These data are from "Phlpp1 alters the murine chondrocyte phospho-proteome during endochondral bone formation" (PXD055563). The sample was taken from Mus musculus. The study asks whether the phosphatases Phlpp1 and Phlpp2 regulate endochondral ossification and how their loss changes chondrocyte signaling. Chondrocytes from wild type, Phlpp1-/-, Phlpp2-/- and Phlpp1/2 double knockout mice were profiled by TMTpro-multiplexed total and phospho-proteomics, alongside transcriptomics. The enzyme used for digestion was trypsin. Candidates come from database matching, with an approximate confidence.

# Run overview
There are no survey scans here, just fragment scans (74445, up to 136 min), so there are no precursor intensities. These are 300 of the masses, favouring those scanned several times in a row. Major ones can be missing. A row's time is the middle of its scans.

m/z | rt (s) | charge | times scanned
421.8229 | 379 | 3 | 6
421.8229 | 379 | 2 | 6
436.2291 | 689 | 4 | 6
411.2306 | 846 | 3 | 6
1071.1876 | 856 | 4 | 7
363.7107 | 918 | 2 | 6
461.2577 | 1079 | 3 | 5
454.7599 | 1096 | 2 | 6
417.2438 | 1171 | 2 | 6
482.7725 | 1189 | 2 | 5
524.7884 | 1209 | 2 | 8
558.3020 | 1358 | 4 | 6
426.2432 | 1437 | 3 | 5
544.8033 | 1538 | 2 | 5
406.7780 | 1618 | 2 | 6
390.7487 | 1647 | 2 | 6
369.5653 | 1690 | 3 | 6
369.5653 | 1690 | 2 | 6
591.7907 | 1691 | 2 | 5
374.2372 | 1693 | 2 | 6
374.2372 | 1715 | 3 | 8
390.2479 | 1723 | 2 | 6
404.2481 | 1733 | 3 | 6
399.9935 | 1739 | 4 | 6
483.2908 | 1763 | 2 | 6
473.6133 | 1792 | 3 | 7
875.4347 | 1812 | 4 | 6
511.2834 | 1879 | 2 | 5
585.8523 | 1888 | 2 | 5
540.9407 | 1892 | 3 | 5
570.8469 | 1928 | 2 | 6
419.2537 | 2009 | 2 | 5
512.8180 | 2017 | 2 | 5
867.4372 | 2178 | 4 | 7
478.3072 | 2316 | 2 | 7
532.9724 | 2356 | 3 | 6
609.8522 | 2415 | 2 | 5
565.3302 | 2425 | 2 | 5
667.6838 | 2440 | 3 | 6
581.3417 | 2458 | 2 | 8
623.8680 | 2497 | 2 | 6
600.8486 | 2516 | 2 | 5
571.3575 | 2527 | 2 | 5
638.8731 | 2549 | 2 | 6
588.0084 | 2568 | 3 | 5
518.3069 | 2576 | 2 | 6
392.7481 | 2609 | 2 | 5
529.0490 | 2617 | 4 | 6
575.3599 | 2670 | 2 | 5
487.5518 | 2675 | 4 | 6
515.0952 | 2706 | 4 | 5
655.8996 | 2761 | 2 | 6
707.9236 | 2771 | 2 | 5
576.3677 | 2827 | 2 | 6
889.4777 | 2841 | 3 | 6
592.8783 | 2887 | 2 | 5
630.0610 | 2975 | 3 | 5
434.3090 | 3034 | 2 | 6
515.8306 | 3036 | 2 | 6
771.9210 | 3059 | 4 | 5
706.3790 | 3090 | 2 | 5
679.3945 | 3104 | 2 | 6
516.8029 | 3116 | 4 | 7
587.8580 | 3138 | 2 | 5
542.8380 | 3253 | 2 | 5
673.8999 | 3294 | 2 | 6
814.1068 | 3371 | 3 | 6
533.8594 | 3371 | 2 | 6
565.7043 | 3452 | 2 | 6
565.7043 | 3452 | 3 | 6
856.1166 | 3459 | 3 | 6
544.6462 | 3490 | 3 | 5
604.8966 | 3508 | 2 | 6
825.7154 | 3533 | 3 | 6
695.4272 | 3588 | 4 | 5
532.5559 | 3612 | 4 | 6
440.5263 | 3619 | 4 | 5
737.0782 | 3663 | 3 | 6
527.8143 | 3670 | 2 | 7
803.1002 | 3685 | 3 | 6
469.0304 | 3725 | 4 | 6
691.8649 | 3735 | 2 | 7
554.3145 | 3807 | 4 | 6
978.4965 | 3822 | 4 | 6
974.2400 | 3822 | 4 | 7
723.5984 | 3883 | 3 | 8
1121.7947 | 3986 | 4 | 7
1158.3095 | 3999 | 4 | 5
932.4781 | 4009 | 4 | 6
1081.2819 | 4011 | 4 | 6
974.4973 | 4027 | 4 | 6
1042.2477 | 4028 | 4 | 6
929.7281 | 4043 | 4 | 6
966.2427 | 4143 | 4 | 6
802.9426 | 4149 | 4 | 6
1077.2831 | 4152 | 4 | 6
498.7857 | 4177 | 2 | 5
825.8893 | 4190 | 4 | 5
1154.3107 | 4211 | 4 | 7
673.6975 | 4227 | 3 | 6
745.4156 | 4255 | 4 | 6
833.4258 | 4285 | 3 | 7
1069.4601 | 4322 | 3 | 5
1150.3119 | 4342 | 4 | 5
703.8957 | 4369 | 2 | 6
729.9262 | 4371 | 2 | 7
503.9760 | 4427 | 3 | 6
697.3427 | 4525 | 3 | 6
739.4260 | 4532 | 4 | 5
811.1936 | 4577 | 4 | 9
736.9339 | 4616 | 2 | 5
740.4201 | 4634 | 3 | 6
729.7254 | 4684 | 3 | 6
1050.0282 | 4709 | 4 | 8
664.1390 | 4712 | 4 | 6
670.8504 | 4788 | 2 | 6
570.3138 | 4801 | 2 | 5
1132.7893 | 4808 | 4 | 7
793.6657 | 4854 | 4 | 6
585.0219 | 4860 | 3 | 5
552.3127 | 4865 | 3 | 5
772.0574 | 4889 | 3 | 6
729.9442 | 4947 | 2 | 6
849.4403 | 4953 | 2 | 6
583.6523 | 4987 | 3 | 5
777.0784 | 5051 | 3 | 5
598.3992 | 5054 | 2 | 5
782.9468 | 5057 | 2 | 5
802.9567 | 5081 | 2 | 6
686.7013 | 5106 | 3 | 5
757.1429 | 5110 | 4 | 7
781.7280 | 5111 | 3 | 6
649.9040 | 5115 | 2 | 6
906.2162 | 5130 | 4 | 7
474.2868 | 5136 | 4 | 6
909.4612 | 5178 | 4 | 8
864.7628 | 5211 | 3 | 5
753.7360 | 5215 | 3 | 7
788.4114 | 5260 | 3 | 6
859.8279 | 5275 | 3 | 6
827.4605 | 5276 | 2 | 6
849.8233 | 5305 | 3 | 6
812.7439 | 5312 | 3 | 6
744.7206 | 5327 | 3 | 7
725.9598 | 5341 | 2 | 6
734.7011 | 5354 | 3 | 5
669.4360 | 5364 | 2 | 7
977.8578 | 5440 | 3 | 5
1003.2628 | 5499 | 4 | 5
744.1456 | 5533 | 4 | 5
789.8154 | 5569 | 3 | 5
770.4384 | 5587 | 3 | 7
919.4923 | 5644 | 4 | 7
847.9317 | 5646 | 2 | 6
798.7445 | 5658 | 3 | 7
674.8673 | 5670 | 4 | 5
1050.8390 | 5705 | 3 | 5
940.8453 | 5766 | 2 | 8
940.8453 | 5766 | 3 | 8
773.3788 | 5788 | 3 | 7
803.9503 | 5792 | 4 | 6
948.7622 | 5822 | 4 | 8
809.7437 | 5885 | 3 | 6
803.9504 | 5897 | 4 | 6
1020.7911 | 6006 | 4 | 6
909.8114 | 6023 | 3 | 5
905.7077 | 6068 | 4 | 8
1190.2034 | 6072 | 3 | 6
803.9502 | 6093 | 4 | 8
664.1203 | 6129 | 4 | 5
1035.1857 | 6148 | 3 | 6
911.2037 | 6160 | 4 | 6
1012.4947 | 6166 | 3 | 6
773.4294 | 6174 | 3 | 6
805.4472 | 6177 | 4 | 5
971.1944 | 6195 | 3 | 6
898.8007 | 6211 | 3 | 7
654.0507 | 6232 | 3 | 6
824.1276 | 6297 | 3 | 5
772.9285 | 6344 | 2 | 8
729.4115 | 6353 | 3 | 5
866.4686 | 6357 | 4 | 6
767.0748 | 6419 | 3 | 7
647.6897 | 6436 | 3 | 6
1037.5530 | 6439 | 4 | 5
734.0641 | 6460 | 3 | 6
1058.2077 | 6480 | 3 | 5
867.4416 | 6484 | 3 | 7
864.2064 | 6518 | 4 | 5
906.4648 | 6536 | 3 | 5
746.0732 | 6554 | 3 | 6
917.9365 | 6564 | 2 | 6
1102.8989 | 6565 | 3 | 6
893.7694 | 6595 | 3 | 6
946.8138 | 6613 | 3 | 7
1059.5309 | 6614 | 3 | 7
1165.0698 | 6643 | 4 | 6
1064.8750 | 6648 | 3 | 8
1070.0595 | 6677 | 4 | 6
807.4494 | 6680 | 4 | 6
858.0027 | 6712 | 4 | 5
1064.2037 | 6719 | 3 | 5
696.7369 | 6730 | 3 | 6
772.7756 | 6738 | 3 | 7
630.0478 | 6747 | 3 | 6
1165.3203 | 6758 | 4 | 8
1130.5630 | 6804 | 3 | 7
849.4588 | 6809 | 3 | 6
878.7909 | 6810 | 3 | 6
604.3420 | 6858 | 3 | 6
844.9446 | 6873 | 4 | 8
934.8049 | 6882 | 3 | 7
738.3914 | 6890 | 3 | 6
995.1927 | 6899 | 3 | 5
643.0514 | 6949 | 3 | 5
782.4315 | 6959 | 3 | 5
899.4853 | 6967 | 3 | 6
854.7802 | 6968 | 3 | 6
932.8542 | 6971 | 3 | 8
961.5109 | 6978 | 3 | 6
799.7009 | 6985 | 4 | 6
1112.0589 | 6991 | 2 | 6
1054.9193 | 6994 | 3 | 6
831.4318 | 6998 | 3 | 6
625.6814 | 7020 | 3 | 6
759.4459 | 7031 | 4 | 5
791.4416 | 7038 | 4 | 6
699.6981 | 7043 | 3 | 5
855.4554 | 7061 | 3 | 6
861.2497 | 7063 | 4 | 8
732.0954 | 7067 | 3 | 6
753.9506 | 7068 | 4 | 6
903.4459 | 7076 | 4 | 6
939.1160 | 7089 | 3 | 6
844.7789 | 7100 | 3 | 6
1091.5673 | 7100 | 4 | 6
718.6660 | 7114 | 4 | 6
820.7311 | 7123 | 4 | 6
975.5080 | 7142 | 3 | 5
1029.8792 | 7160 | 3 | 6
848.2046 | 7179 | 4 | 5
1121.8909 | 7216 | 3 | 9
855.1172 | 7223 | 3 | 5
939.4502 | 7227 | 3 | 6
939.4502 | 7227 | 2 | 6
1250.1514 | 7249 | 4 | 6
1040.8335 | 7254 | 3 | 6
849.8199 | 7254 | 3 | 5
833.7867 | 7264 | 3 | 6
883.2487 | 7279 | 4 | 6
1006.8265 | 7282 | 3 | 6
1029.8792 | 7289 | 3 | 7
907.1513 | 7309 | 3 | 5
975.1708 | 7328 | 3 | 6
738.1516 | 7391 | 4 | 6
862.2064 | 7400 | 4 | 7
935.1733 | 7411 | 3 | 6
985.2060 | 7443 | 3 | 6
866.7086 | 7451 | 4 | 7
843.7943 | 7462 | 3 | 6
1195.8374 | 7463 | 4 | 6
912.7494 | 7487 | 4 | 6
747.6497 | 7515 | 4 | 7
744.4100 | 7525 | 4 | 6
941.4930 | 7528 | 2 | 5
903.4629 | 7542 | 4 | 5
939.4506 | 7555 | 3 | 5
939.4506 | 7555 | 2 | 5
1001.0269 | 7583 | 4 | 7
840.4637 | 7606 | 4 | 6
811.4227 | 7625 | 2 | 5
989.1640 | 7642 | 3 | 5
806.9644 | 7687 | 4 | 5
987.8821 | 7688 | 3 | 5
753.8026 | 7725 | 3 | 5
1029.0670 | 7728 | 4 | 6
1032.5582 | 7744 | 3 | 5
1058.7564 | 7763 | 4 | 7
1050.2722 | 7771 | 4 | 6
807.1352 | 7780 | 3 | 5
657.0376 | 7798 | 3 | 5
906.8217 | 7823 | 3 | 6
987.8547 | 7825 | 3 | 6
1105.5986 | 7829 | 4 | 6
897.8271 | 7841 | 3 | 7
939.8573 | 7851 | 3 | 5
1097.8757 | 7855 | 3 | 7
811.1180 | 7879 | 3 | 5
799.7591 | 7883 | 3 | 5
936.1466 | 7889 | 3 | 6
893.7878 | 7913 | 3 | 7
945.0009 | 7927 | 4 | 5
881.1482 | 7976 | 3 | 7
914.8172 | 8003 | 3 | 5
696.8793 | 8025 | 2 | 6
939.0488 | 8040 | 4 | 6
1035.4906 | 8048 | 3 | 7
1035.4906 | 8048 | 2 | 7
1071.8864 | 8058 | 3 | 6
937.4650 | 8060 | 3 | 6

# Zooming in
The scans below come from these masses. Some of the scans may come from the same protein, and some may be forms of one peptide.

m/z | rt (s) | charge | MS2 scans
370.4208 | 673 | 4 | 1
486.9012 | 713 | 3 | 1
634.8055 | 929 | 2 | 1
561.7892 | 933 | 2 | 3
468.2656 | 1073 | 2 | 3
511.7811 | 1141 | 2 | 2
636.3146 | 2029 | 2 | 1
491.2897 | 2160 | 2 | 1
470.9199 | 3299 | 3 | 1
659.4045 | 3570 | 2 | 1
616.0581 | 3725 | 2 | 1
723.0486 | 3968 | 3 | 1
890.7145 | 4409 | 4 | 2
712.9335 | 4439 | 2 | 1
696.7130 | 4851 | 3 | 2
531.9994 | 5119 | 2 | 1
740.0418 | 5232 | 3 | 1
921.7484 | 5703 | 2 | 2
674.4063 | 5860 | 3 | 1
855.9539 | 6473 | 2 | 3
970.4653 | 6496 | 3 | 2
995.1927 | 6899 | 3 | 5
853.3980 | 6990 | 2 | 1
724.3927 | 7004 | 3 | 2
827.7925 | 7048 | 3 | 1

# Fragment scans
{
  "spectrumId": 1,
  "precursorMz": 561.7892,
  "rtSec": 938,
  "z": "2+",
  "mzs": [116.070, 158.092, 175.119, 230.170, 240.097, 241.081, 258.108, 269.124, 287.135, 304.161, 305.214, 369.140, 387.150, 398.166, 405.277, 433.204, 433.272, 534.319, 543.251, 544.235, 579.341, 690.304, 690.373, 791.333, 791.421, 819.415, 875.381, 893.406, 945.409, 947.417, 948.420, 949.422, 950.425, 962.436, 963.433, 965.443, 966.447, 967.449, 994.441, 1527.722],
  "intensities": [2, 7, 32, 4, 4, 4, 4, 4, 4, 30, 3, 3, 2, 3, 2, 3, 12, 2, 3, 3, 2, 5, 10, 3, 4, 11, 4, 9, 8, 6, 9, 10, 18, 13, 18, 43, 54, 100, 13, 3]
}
Fragment assignments: 158.092 = y(1)-NH3+, 175.119 = y(1)+, 240.097 = int. EGA-H2O, 258.108 = int. EGA, 287.135 = y(2)-NH3+, 304.161 = y(2)+, 305.214 = whole tag, 387.150 = int. EEGA, 405.277 = a(1)+, 433.272 = b(1)+, 534.319 = a(2)+, 543.251 = y(5)-H2O+, 544.235 = y(5)-NH3+, 690.304 = y(6)+, 791.421 = a(5)+, 819.415 = b(5)+
Possible sequences:
#1 (tmtpro)-QEEGAER, 85%
#2 something unlisted, 15%

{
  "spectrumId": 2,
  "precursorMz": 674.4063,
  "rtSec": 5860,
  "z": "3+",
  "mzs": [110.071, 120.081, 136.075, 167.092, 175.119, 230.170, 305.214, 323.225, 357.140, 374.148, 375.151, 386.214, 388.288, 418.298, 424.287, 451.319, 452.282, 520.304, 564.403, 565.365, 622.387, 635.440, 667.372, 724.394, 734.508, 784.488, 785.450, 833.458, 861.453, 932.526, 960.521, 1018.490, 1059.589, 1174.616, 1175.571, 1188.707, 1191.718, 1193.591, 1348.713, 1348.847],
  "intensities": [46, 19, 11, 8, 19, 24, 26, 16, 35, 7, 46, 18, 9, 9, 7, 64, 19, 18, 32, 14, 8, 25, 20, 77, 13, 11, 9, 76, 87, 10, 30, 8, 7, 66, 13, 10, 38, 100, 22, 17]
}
Fragment assignments: 110.071 = imm H, 120.081 = imm F, 305.214 = whole tag, 451.319 = y(1)+, 452.282 = y(10)+++, 520.304 = b(2)+, 564.403 = y(2)+, 635.440 = y(3)+, 667.372 = b(3)+, 724.394 = b(4)+, 734.508 = y(4)+, 833.458 = a(5)+, 861.453 = b(5)+, 932.526 = a(6)+, 960.521 = b(6)+, 1059.589 = b(7)+, 1174.616 = b(8)+
Possible sequences:
#1 (tmtpro)-SQFGHVVDIVALK(tmtpro), 99%

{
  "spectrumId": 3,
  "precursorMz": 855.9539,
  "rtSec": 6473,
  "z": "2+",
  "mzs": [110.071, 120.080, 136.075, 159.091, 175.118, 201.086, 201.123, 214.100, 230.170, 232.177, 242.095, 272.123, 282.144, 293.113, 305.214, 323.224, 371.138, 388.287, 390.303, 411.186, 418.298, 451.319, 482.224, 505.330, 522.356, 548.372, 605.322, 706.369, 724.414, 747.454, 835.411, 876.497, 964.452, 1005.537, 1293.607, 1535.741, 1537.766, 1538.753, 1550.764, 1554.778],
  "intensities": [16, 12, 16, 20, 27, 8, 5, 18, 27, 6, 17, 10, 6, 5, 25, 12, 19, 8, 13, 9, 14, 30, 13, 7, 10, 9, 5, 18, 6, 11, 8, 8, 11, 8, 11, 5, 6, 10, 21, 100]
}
Fragment assignments: 159.091 = imm W, 175.118 = y(1)+, 305.214 = whole tag, 390.303 = a(1)+, 418.298 = b(1)+, 505.330 = b(2)+, 605.322 = y(4)+, 706.369 = y(5)+, 747.454 = b(4)+, 835.411 = y(6)+, 876.497 = b(5)+, 964.452 = y(7)+, 1005.537 = b(6)+, 1293.607 = y(10)+
Possible sequences:
#1 (tmtpro)-LSLEEETMWLR, 99%

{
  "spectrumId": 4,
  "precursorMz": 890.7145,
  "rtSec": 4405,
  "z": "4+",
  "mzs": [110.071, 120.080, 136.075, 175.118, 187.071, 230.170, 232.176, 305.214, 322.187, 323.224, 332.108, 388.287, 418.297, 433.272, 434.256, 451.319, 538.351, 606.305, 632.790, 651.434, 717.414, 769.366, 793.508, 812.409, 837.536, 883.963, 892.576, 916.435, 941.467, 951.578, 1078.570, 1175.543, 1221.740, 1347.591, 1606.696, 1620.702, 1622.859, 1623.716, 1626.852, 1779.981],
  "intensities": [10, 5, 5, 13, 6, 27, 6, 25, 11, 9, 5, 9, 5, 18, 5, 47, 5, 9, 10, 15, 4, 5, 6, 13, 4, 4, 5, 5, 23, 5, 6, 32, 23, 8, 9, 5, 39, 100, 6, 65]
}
Fragment assignments: 305.214 = whole tag, 418.297 = b(1)+, 451.319 = y(1)+, 651.434 = y(3)+, 717.414 = b(7)++, 837.536 = y(5)+, 883.963 = b(10)++, 951.578 = y(6)+, 1221.740 = b(5)+
Possible sequences:
#1 (tmtpro)-IK(tmtpro)DQQPDSDMDPNSSGEGVNSVSIK(tmtpro), 90%

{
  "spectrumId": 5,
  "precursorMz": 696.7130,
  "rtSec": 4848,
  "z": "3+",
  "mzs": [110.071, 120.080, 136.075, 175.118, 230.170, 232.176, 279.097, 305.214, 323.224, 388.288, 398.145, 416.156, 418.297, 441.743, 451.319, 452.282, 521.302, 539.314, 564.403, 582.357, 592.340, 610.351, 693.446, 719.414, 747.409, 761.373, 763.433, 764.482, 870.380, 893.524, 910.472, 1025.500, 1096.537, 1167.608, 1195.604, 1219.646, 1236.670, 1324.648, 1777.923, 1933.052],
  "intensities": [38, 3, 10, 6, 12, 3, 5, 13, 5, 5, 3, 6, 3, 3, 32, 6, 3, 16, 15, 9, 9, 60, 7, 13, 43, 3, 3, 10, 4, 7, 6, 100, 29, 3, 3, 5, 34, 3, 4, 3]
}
Fragment assignments: 110.071 = imm H, 120.080 = imm F, 136.075 = imm Y, 279.097 = int. YD, 305.214 = whole tag, 416.156 = int. HYD, 451.319 = y(1)+, 452.282 = b(1)+, 521.302 = b(2)-H2O+, 539.314 = b(2)+, 564.403 = y(2)+, 582.357 = a(3)+, 592.340 = b(3)-H2O+, 610.351 = b(3)+, 693.446 = y(3)+, 719.414 = a(4)+, 747.409 = b(4)+, 764.482 = y(4)+, 893.524 = y(5)+, 910.472 = b(5)+, 1025.500 = b(6)+, 1096.537 = b(7)+, 1167.608 = a(8)+, 1195.604 = b(8)+, 1324.648 = b(9)+
Possible sequences:
#1 (tmtpro)-FSAHYDAVEAELK(tmtpro), 99%

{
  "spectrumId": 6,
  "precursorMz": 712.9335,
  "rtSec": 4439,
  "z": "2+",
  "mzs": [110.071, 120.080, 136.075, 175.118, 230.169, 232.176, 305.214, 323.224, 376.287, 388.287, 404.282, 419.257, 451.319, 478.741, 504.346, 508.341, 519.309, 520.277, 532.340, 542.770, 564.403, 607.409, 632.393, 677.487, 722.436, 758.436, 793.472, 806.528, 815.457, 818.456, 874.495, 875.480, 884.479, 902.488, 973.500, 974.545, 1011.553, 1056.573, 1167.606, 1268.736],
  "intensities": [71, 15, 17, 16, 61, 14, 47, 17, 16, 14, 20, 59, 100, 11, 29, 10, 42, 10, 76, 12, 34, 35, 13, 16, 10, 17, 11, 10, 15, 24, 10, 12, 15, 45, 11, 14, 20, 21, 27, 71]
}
Fragment assignments: 305.214 = whole tag, 376.287 = a(1)+, 404.282 = b(1)+, 451.319 = y(1)+, 519.309 = b(2)+, 607.409 = y(3)+, 632.393 = b(3)+, 722.436 = y(4)+, 793.472 = y(5)+, 818.456 = b(5)+, 875.480 = b(6)+, 974.545 = b(7)+
Possible sequences:
#1 (tmtpro)-VDIADGVK(tmtpro), 99%
Further peaks fit a co-eluting peptide: (tmtpro)-NIPEGSHQYELLK(tmtpro)/3 at m/z 712.74, with 532.340 = b(2)+, 564.403 = y(2)+, 677.487 = y(3)+, 758.436 = b(4)+, 806.528 = y(4)+, 815.457 = b(5)+, 902.488 = b(6)+, 1167.606 = b(8)+

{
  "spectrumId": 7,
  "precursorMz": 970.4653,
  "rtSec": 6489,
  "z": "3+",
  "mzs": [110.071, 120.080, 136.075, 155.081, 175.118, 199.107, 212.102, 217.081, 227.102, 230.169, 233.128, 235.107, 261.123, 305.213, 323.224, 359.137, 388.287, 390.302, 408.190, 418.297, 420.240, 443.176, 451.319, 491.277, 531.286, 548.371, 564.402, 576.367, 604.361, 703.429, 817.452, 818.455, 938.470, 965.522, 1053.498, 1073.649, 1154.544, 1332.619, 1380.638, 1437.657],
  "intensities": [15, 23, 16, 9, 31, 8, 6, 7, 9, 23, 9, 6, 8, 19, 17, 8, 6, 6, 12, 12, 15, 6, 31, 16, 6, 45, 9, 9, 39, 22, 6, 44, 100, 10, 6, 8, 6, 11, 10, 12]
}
Fragment assignments: 120.080 = imm F, 136.075 = imm Y, 155.081 = int. GP, 175.118 = y(1)+, 199.107 = int. PE-CO, 217.081 = int. SE, 227.102 = int. PE, 233.128 = int. PY-CO, 235.107 = int. FS, 261.123 = int. PY, 305.213 = whole tag, 408.190 = int. PYF, 420.240 = b(1)+, 443.176 = int. PETD, 491.277 = b(2)+, 531.286 = y(4)+, 576.367 = a(3)+, 604.361 = b(3)+, 703.429 = b(4)+, 818.455 = b(5)+, 938.470 = y(7)+, 965.522 = b(6)+, 1053.498 = y(8)+, 1154.544 = y(9)+, 1380.638 = y(11)+, 1437.657 = y(12)+
Possible sequences:
#1 (tmtpro)-DALVDFSEQYGPETDPYFIQDR, 99%

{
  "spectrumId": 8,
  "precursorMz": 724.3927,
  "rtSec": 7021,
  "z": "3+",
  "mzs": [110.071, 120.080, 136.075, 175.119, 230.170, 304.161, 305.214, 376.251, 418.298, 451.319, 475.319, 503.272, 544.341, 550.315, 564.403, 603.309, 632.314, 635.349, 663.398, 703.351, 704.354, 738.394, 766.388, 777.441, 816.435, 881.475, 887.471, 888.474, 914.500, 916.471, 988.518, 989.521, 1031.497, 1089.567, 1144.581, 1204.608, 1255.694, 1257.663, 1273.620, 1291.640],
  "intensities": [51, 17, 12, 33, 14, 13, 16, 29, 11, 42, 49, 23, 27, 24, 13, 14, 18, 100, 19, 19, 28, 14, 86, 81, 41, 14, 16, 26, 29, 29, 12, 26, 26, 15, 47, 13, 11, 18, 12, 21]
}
Fragment assignments: 110.071 = imm H, 175.119 = y(1)+, 304.161 = y(2)+, 305.214 = whole tag, 550.315 = b(3)+, 603.309 = y(5)+, 663.398 = b(4)+, 777.441 = b(5)+, 914.500 = b(6)+, 916.471 = y(8)+, 1031.497 = y(9)+, 1144.581 = y(10)+, 1255.694 = b(9)+, 1257.663 = y(11)+
Possible sequences:
#1 (tmtpro)-SASINHLLDALEAVEER, 99%
Further peaks fit a co-eluting peptide: (tmtpro)-AVC(cam)MLSNTTAIAEAWAR/3 at m/z 723.71, with 475.319 = b(2)+, 503.272 = y(4)+, 632.314 = y(5)+, 635.349 = b(3)+, 703.351 = y(6)+, 766.388 = b(4)+, 816.435 = y(7)+, 887.471 = y(8)+, 988.518 = y(9)+, 1089.567 = y(10)+

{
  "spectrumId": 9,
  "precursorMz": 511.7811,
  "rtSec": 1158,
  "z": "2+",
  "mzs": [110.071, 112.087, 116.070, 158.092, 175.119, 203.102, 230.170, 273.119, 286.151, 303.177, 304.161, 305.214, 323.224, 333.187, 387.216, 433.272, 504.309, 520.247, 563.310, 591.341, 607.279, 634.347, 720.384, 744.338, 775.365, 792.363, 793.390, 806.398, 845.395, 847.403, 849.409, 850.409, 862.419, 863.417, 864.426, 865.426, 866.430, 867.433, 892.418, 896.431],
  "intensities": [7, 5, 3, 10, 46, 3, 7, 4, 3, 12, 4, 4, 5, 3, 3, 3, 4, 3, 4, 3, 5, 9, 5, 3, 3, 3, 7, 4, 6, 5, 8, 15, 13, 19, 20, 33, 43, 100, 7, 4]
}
Fragment assignments: 112.087 = imm R-NH3, 158.092 = y(1)-NH3+, 175.119 = y(1)+, 286.151 = y(3)-NH3+, 303.177 = y(3)+, 305.214 = whole tag, 433.272 = b(2)+, 504.309 = b(3)+, 591.341 = b(4)+, 720.384 = b(5)+
Possible sequences:
#1 (tmtpro)-GAASEAGR, 95%

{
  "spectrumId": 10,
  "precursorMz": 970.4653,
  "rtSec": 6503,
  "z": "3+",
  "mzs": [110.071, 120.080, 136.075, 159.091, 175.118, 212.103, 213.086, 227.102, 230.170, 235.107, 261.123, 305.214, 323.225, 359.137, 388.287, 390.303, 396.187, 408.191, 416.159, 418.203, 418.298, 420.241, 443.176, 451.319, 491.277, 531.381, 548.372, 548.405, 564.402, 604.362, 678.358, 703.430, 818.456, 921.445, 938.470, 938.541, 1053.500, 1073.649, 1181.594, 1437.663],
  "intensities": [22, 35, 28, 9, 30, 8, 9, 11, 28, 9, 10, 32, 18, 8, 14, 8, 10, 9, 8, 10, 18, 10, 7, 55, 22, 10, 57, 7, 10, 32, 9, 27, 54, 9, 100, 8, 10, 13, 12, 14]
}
Same precursor as scan 7 and at about the same time. The peaks in common include scan 7's b(2)+, b(3)+, b(4)+, b(5)+, y(1)+, y(7)+, y(8)+ and y(12)+.
Fragment assignments: 120.080 = imm F, 136.075 = imm Y, 175.118 = y(1)+, 213.086 = int. DP, 227.102 = int. PE, 235.107 = int. FS, 261.123 = int. PY, 305.214 = whole tag, 408.191 = int. PYF, 418.203 = y(3)+, 420.241 = b(1)+, 443.176 = int. PETD, 491.277 = b(2)+, 604.362 = b(3)+, 678.358 = y(5)+, 703.430 = b(4)+, 818.456 = b(5)+, 921.445 = y(7)-NH3+, 938.470 = y(7)+, 1053.500 = y(8)+, 1181.594 = b(8)+, 1437.663 = y(12)+
Possible sequences:
#1 (tmtpro)-DALVDFSEQYGPETDPYFIQDR, 99%

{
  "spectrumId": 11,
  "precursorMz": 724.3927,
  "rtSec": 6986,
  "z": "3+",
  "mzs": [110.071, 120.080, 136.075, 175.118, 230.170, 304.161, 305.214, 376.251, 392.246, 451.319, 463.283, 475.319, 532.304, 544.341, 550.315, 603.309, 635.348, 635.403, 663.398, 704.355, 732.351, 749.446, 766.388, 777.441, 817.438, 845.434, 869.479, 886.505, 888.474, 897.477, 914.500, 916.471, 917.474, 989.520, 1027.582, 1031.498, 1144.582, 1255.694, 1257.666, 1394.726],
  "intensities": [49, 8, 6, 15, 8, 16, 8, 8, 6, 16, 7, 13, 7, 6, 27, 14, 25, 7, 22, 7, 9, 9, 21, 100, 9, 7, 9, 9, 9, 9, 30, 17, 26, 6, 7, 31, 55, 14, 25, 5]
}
The same precursor as scan 8. Recurring here: scan 8's b(9)+, y(1)+, y(2)+, y(5)+, y(8)+, y(9)+, y(10)+ and y(11)+.
Fragment assignments: 110.071 = imm H, 175.118 = y(1)+, 304.161 = y(2)+, 305.214 = whole tag, 392.246 = b(1)+, 463.283 = b(2)+, 532.304 = b(3)-H2O+, 550.315 = b(3)+, 603.309 = y(5)+, 635.403 = a(4)+, 663.398 = b(4)+, 732.351 = y(6)+, 749.446 = a(5)+, 777.441 = b(5)+, 845.434 = y(7)+, 886.505 = a(6)+, 897.477 = b(6)-NH3+, 914.500 = b(6)+, 916.471 = y(8)+, 1027.582 = b(7)+, 1031.498 = y(9)+, 1144.582 = y(10)+, 1255.694 = b(9)+, 1257.666 = y(11)+, 1394.726 = y(12)+
Possible sequences:
#1 (tmtpro)-SASINHLLDALEAVEER, 99%

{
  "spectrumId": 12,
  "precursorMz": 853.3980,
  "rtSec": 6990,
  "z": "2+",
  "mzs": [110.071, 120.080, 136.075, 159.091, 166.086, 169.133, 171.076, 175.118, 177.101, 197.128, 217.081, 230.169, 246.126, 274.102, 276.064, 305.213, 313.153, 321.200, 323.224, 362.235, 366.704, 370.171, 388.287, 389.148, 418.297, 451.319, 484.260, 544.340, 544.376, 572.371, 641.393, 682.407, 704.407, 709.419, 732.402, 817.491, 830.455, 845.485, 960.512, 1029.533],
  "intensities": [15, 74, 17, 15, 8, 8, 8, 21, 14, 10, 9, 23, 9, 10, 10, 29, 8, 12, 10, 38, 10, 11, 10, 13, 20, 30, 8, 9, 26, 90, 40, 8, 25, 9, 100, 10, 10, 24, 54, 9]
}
Fragment assignments: 120.080 = imm F, 166.086 = y(1)+, 217.081 = int. TD, 274.102 = int. TDG, 276.064 = int. DC(cam), 305.213 = whole tag, 313.153 = y(2)+, 362.235 = b(1)+, 370.171 = y(3)+, 389.148 = int. C(cam)ID, 484.260 = int. PLC(cam)I, 544.376 = a(3)+, 572.371 = b(3)+, 704.407 = a(4)+, 732.402 = b(4)+, 817.491 = a(5)+, 845.485 = b(5)+, 960.512 = b(6)+
Possible sequences:
#1 (tmtpro)-GPLC(cam)IDC(cam)TDGFF, 99%

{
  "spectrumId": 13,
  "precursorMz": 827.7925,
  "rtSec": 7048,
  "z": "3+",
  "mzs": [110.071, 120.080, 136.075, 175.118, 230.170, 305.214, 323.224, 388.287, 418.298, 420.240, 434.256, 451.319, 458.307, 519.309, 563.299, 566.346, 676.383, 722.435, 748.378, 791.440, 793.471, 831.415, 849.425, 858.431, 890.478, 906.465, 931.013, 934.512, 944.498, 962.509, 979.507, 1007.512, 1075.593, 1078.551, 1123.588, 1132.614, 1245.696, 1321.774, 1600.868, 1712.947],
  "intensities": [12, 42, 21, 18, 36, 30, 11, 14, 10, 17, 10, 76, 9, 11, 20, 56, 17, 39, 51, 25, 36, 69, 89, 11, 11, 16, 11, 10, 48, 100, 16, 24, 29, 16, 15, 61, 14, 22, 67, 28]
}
Fragment assignments: 305.214 = whole tag, 420.240 = b(1)+, 451.319 = y(1)+, 519.309 = b(2)+, 566.346 = y(2)+, 722.435 = y(4)+, 748.378 = b(4)+, 793.471 = y(5)+, 831.415 = b(5)-H2O+, 849.425 = b(5)+, 934.512 = a(6)+, 944.498 = b(6)-H2O+, 962.509 = b(6)+, 1075.593 = b(7)+, 1123.588 = y(8)+, 1132.614 = b(8)+, 1245.696 = b(9)+
Possible sequences:
#1 (tmtpro)-DVNDTLIGIISNEAGVDK(tmtpro), 99%

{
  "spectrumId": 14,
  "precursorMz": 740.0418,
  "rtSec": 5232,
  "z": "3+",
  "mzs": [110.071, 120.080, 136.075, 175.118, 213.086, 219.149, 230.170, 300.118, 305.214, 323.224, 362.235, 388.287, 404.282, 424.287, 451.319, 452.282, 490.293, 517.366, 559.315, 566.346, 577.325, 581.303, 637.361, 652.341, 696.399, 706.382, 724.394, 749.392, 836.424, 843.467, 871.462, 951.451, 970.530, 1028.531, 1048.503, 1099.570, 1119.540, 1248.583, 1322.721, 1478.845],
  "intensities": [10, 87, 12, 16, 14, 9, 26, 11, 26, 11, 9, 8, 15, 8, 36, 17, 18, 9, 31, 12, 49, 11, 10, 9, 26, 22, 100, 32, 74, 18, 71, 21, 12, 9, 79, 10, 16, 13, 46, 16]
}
Fragment assignments: 120.080 = imm F, 136.075 = imm Y, 175.118 = y(1)+, 213.086 = int. PD, 300.118 = int. PDS, 305.214 = whole tag, 362.235 = b(1)+, 490.293 = b(2)+, 559.315 = b(3)-H2O+, 577.325 = b(3)+, 581.303 = y(5)+, 652.341 = y(6)+, 696.399 = a(4)+, 706.382 = b(4)-H2O+, 724.394 = b(4)+, 749.392 = y(7)+, 836.424 = y(8)+, 843.467 = a(5)+, 871.462 = b(5)+, 951.451 = y(9)+, 970.530 = b(6)+, 1048.503 = y(10)+, 1099.570 = b(7)+, 1119.540 = y(11)+, 1248.583 = y(12)+
Possible sequences:
#1 (tmtpro)-GQSFFVEAPDSPATAAYR, 99%

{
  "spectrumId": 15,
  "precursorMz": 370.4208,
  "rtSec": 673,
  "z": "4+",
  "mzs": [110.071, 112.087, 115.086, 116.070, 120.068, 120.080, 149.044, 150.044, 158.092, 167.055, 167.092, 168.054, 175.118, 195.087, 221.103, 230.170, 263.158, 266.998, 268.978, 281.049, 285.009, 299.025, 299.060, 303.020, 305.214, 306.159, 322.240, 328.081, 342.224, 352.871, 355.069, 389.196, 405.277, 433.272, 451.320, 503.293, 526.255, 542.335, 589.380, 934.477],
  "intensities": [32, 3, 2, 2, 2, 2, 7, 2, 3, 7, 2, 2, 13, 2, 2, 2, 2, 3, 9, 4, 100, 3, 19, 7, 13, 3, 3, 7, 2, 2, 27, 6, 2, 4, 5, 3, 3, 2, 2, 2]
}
Fragment assignments: nothing assigned
Possible sequences: unknown

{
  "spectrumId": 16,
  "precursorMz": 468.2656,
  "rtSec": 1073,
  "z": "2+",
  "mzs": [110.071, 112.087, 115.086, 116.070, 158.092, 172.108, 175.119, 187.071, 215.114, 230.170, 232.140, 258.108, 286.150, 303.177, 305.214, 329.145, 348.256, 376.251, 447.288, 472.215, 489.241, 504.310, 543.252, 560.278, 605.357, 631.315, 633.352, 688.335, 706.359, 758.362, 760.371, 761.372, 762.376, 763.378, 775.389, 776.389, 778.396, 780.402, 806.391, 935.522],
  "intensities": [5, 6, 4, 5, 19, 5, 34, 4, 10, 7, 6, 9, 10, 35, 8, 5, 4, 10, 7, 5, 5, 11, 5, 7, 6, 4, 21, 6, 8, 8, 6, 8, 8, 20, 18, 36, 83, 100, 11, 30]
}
Fragment assignments: 112.087 = imm R-NH3, 158.092 = y(1)-NH3+, 175.119 = y(1)+, 215.114 = y(2)-NH3+, 232.140 = y(2)+, 258.108 = int. AGE, 286.150 = y(3)-NH3+, 303.177 = y(3)+, 305.214 = whole tag, 329.145 = int. AGEA, 348.256 = a(1)+, 376.251 = b(1)+, 447.288 = b(2)+, 472.215 = y(5)-NH3+, 489.241 = y(5)+, 504.310 = b(3)+, 543.252 = y(6)-NH3+, 560.278 = y(6)+, 605.357 = a(4)+, 633.352 = b(4)+, 935.522 = precursor+
Possible sequences:
#1 (tmtpro)-AAGEAGR, 99%

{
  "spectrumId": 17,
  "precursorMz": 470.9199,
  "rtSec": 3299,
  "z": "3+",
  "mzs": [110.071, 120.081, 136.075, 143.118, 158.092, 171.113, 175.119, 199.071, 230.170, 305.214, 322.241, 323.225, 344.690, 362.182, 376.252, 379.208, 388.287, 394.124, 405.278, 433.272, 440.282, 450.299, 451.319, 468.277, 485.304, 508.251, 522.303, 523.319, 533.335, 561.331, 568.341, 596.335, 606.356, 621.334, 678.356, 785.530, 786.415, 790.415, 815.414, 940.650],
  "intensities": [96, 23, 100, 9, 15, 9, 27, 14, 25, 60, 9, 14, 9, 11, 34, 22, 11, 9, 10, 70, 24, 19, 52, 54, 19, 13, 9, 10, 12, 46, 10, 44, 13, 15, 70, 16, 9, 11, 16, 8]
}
Fragment assignments: 110.071 = imm H, 120.081 = imm F, 136.075 = imm Y, 143.118 = int. GL-CO, 158.092 = y(1)-NH3+, 171.113 = int. GL, 175.119 = y(1)+, 305.214 = whole tag, 362.182 = y(3)-NH3+, 379.208 = y(3)+, 440.282 = a(1)+, 468.277 = b(1)+, 508.251 = y(4)+, 568.341 = a(2)+, 596.335 = b(2)+, 621.334 = y(5)+, 678.356 = y(6)+, 790.415 = b(4)+, 815.414 = y(7)+
Possible sequences:
#1 (tmtpro)-YQHGLEFGR, 99%

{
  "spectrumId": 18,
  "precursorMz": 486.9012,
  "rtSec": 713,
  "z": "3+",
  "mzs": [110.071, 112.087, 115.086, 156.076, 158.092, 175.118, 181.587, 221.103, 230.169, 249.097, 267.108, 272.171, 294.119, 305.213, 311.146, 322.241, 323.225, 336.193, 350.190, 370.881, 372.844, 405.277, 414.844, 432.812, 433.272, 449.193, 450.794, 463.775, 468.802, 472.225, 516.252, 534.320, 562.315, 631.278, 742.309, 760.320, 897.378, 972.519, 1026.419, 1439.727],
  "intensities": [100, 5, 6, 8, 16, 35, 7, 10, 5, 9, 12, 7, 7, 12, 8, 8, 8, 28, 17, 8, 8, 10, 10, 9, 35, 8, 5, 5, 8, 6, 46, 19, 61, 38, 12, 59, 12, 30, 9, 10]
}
Fragment assignments: 110.071 = imm H, 112.087 = imm R-NH3, 156.076 = y(2)-NH3++, 158.092 = y(1)-NH3+, 175.118 = y(1)+, 249.097 = int. EH-H2O, 267.108 = int. EH, 305.213 = whole tag, 311.146 = y(2)-NH3+, 350.190 = b(3)++, 405.277 = a(1)+, 433.272 = b(1)+, 449.193 = y(7)++, 472.225 = b(5)++, 516.252 = y(4)+, 534.320 = a(2)+, 562.315 = b(2)+, 631.278 = y(5)+, 742.309 = y(6)-H2O+, 760.320 = y(6)+, 897.378 = y(7)+, 1026.419 = y(8)+
Possible sequences:
#1 (tmtpro)-QEHEDSTH(ox)R, 75%
#2 something unlisted, 25%

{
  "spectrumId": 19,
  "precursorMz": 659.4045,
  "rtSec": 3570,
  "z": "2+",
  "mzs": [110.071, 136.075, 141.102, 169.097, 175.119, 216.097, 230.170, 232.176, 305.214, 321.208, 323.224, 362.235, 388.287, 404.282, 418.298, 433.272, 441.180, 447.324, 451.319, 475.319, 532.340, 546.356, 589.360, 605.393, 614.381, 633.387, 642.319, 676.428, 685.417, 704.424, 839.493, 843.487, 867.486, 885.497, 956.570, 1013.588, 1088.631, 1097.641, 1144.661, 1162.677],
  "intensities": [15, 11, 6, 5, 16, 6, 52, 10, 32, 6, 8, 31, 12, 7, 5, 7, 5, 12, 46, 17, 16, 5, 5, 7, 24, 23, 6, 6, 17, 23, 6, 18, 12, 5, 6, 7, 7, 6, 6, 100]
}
Fragment assignments: 136.075 = imm Y, 305.214 = whole tag, 362.235 = b(1)+, 447.324 = a(2)+, 451.319 = y(1)+, 475.319 = b(2)+, 532.340 = b(3)+, 605.393 = a(4)+, 614.381 = y(2)+, 633.387 = b(4)+, 676.428 = a(5)+, 685.417 = y(3)+, 704.424 = b(5)+, 839.493 = a(6)+, 843.487 = y(5)+, 867.486 = b(6)+, 956.570 = y(6)+
Possible sequences:
#1 (tmtpro)-GIGTAYK(tmtpro), 99%

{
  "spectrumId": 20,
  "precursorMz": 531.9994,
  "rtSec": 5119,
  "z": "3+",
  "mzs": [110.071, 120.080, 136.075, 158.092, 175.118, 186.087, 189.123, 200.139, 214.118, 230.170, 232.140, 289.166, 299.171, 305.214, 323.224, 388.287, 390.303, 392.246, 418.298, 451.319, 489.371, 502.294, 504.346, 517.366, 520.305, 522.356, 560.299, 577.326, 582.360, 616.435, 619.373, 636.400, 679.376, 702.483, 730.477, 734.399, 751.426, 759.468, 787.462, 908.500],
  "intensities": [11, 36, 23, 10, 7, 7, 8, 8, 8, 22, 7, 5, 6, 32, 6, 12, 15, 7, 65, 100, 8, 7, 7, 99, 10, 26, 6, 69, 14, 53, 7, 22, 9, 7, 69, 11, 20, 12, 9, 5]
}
Fragment assignments: 158.092 = int. NA-CO, 186.087 = int. NA, 214.118 = int. VN, 305.214 = whole tag, 390.303 = a(1)+, 418.298 = b(1)+, 451.319 = y(1)+, 489.371 = a(2)+, 504.346 = y(2)-H2O+, 517.366 = b(2)+, 522.356 = y(2)+, 616.435 = b(3)+, 619.373 = y(3)-NH3+, 636.400 = y(3)+, 702.483 = a(4)+, 730.477 = b(4)+, 734.399 = y(4)-NH3+, 751.426 = y(4)+
Possible sequences:
#1 (tmtpro)-LVVNIDNAK(tmtpro), 99%

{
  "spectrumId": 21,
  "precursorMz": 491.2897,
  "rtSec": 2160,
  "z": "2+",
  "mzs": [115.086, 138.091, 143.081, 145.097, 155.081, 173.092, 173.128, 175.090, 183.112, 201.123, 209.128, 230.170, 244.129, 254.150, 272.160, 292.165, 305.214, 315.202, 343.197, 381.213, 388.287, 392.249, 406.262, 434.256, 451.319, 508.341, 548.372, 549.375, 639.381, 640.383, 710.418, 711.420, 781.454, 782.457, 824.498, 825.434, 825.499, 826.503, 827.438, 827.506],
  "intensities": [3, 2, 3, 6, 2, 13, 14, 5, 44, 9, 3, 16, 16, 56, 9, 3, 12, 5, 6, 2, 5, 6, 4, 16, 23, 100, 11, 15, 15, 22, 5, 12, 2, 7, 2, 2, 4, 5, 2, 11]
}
Fragment assignments: 115.086 = int. AA-CO, 143.081 = int. AA, 145.097 = int. TA-CO, 155.081 = int. TA-H2O, 173.092 = int. TA, 173.128 = a(2)+, 183.112 = b(2)-H2O+, 201.123 = b(2)+, 244.129 = int. TAA, 254.150 = b(3)-H2O+, 272.160 = b(3)+, 305.214 = whole tag, 315.202 = a(4)+, 343.197 = b(4)+, 451.319 = y(1)+, 508.341 = y(2)+, 639.381 = y(3)+, 710.418 = y(4)+, 781.454 = y(5)+
Possible sequences:
#1 VTAAMGK(tmtpro), 98%

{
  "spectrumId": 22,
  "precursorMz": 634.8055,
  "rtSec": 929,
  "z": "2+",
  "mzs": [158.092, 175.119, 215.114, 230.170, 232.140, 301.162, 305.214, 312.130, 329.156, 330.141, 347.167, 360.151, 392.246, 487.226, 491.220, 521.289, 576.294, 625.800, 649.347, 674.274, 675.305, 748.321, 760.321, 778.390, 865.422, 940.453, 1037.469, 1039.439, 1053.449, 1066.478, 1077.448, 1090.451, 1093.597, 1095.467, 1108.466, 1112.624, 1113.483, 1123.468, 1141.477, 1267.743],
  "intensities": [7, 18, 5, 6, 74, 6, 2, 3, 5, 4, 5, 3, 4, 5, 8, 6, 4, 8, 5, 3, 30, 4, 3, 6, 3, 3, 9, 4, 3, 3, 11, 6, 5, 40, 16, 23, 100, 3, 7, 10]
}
Fragment assignments: 158.092 = y(1)-NH3+, 175.119 = y(1)+, 215.114 = y(2)-NH3+, 232.140 = y(2)+, 305.214 = whole tag, 329.156 = y(3)-H2O+, 330.141 = y(3)-NH3+, 347.167 = y(3)+, 392.246 = b(1)+, 491.220 = y(5)+, 521.289 = b(2)+, 625.800 = precursor-H2O++, 649.347 = b(3)+, 748.321 = y(7)+, 778.390 = b(4)+, 865.422 = b(5)+, 1037.469 = b(7)+
Possible sequences:
#1 (tmtpro)-SEQESGN(deam)GR, 99%

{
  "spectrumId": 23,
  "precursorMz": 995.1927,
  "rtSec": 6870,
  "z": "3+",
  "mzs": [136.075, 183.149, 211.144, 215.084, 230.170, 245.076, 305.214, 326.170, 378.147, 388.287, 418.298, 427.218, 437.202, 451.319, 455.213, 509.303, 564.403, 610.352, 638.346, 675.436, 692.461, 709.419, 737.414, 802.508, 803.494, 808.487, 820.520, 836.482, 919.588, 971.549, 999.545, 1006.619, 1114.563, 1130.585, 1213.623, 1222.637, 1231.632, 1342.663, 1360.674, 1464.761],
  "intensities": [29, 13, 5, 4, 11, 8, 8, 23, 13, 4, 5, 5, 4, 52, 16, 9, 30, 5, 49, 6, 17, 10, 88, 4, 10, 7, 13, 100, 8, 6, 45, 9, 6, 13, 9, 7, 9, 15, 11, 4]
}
Fragment assignments: 136.075 = imm Y, 305.214 = whole tag, 418.298 = b(1)+, 451.319 = y(1)+, 564.403 = y(2)+, 675.436 = y(4)-NH3+, 692.461 = y(4)+, 919.588 = y(7)+, 1114.563 = y(18)-NH3++, 1342.663 = b(9)+
Possible sequences:
#1 (tmtpro)-IYASQTDQMVFNAYQAGVGALK(tmtpro), 80%
#2 something unlisted, 20%

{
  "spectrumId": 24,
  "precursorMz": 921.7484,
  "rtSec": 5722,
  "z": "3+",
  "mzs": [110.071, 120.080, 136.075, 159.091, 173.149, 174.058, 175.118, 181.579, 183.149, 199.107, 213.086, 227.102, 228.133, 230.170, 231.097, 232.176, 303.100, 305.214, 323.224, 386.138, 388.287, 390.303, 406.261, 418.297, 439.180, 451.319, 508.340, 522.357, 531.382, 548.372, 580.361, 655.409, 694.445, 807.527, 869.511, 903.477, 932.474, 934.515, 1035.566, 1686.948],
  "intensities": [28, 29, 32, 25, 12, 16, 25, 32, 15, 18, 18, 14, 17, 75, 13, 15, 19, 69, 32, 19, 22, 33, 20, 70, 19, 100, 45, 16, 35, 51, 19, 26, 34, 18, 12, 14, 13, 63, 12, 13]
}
Fragment assignments: nothing assigned
Possible sequences: no confident match

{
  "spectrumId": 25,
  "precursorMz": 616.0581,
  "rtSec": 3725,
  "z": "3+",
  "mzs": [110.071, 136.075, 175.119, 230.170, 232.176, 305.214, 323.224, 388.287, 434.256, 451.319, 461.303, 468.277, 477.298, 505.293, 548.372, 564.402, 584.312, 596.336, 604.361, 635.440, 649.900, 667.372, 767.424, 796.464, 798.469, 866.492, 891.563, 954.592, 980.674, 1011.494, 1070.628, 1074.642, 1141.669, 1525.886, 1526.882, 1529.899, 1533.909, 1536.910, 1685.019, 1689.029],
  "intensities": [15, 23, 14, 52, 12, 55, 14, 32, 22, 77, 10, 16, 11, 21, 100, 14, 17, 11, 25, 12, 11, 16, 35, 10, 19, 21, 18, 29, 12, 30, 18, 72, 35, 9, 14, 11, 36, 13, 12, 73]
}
Fragment assignments: 136.075 = imm Y, 305.214 = whole tag, 434.256 = b(1)+, 451.319 = y(1)+, 477.298 = a(2)+, 505.293 = b(2)+, 548.372 = y(2)+, 604.361 = b(3)+, 649.900 = b(6)++, 767.424 = b(4)+, 866.492 = b(5)+, 980.674 = y(3)+
Possible sequences:
#1 (tmtpro)-EAVYVK(tmtpro)PK(tmtpro), 99%

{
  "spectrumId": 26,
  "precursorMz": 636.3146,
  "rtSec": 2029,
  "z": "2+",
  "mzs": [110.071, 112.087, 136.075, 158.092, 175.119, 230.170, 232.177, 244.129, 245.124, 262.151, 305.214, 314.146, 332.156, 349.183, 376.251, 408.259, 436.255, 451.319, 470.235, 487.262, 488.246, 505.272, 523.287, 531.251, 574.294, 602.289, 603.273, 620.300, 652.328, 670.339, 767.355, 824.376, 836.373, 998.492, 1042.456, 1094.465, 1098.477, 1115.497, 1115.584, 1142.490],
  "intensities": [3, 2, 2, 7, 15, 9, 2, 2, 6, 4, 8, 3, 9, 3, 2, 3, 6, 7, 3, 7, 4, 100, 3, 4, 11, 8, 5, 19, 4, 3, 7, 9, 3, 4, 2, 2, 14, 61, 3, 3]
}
Fragment assignments: 112.087 = imm R-NH3, 158.092 = y(1)-NH3+, 175.119 = y(1)+, 244.129 = int. GVS, 245.124 = y(2)-NH3+, 262.151 = y(2)+, 305.214 = whole tag, 332.156 = y(3)-NH3+, 349.183 = y(3)+, 408.259 = a(1)+, 436.255 = b(1)+, 487.262 = y(5)-H2O+, 488.246 = y(5)-NH3+, 505.272 = y(5)+, 523.287 = b(2)+, 602.289 = y(6)-H2O+, 603.273 = y(6)-NH3+, 620.300 = y(6)+, 652.328 = b(3)+, 767.355 = b(4)+, 824.376 = b(5)+, 836.373 = y(8)+
Possible sequences:
#1 (tmtpro)-MSEN(deam)GVSSR, 99%

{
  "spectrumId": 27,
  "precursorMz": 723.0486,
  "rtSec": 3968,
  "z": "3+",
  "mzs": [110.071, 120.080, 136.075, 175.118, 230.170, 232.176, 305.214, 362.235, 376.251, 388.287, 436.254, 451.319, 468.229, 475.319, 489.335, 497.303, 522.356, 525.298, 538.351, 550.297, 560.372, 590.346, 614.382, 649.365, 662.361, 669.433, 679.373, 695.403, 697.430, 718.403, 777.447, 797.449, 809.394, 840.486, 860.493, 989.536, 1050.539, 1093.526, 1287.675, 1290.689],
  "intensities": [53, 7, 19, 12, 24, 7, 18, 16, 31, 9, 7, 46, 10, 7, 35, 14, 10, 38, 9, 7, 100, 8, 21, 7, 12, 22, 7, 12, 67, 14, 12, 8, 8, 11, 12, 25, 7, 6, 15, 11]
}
Fragment assignments: 110.071 = imm H, 136.075 = imm Y, 305.214 = whole tag, 376.251 = b(1)+, 451.319 = y(1)+, 489.335 = b(2)+, 550.297 = b(7)-H2O++, 560.372 = b(3)+, 614.382 = y(2)+, 669.433 = a(4)+, 697.430 = b(4)+, 777.447 = y(3)+, 860.493 = b(5)+, 989.536 = b(6)+, 1050.539 = y(6)+
Possible sequences:
#1 (tmtpro)-AIAHYEQSADYYK(tmtpro), 99%

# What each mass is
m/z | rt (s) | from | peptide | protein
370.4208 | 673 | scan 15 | unlabelled | -
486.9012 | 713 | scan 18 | (tmtpro)-QEHEDSTH(ox)R (uncertain) | Cdc42bpb, if the peptide is right
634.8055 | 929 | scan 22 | (tmtpro)-SEQESGN(deam)GR | Trrap
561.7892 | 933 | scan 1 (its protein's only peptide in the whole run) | (tmtpro)-QEEGAER | Rita1 (rests on one peptide)
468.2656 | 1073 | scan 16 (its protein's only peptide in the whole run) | (tmtpro)-AAGEAGR | Zswim8 (rests on one peptide)
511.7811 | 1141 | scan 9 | (tmtpro)-GAASEAGR | Fam50a
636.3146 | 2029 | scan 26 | (tmtpro)-MSEN(deam)GVSSR | Naa25
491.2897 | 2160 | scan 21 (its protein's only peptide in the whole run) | VTAAMGK(tmtpro) | Rpl27 (rests on one peptide)
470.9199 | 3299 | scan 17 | (tmtpro)-YQHGLEFGR | Naa25
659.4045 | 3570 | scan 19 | (tmtpro)-GIGTAYK(tmtpro) | Cdc42bpb
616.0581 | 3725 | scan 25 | (tmtpro)-EAVYVK(tmtpro)PK(tmtpro) | Ltbp1
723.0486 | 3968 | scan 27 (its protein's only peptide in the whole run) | (tmtpro)-AIAHYEQSADYYK(tmtpro) | Napa (or a close relative) (rests on one peptide)
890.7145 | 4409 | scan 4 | (tmtpro)-IK(tmtpro)DQQPDSDMDPNSSGEGVNSVSIK(tmtpro) | Trrap
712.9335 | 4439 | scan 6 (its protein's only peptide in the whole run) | (tmtpro)-VDIADGVK(tmtpro) | Cemip2 (rests on one peptide)
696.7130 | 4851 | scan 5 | (tmtpro)-FSAHYDAVEAELK(tmtpro) | Fam50a (or a close relative)
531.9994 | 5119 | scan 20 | (tmtpro)-LVVNIDNAK(tmtpro) | -
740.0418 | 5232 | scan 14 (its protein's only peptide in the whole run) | (tmtpro)-GQSFFVEAPDSPATAAYR | Nubp1 (rests on one peptide)
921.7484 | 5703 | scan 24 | unlabelled | -
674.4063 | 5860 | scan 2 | (tmtpro)-SQFGHVVDIVALK(tmtpro) | Snrpb2
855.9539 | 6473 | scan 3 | (tmtpro)-LSLEEETMWLR | Naa25
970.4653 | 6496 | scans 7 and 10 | (tmtpro)-DALVDFSEQYGPETDPYFIQDR | Ltbp1
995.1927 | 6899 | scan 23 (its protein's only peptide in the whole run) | (tmtpro)-IYASQTDQMVFNAYQAGVGALK(tmtpro) (uncertain) | Chmp7, if the peptide is right (rests on one peptide)
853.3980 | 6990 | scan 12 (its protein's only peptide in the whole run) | (tmtpro)-GPLC(cam)IDC(cam)TDGFF | Creld2 (rests on one peptide)
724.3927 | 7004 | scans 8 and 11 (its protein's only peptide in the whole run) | (tmtpro)-SASINHLLDALEAVEER | Tnfrsf10b (rests on one peptide)
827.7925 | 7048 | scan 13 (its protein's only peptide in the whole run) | (tmtpro)-DVNDTLIGIISNEAGVDK(tmtpro) | Mtrr (rests on one peptide)

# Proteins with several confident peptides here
- Scans 3, 17 and 26: 3 peptides of N-alpha-acetyltransferase 25, NatB auxiliary subunit (Naa25, Q8BWZ3). These scans cover residues 446-454, 678-688 and 715-723 of its 972 residues.
- Scans 4 and 22: 2 peptides of Transformation/transcription domain-associated protein (Trrap, A0A1D5RLL4). These scans cover residues 434-442 and 2022-2046 of its 3859 residues.
- Scans 5 and 9: 2 peptides of Protein FAM50A (Fam50a, Q9WV03). These scans cover residues 6-13 and 49-61 of its 339 residues. 1 of the peptides could also come from a close relative.
- Scans 7, 10 and 25: 2 peptides of Latent-transforming growth factor beta-binding protein 1 (Ltbp1, Q8CG19). These scans cover residues 745-752 and 1582-1603 of its 1712 residues.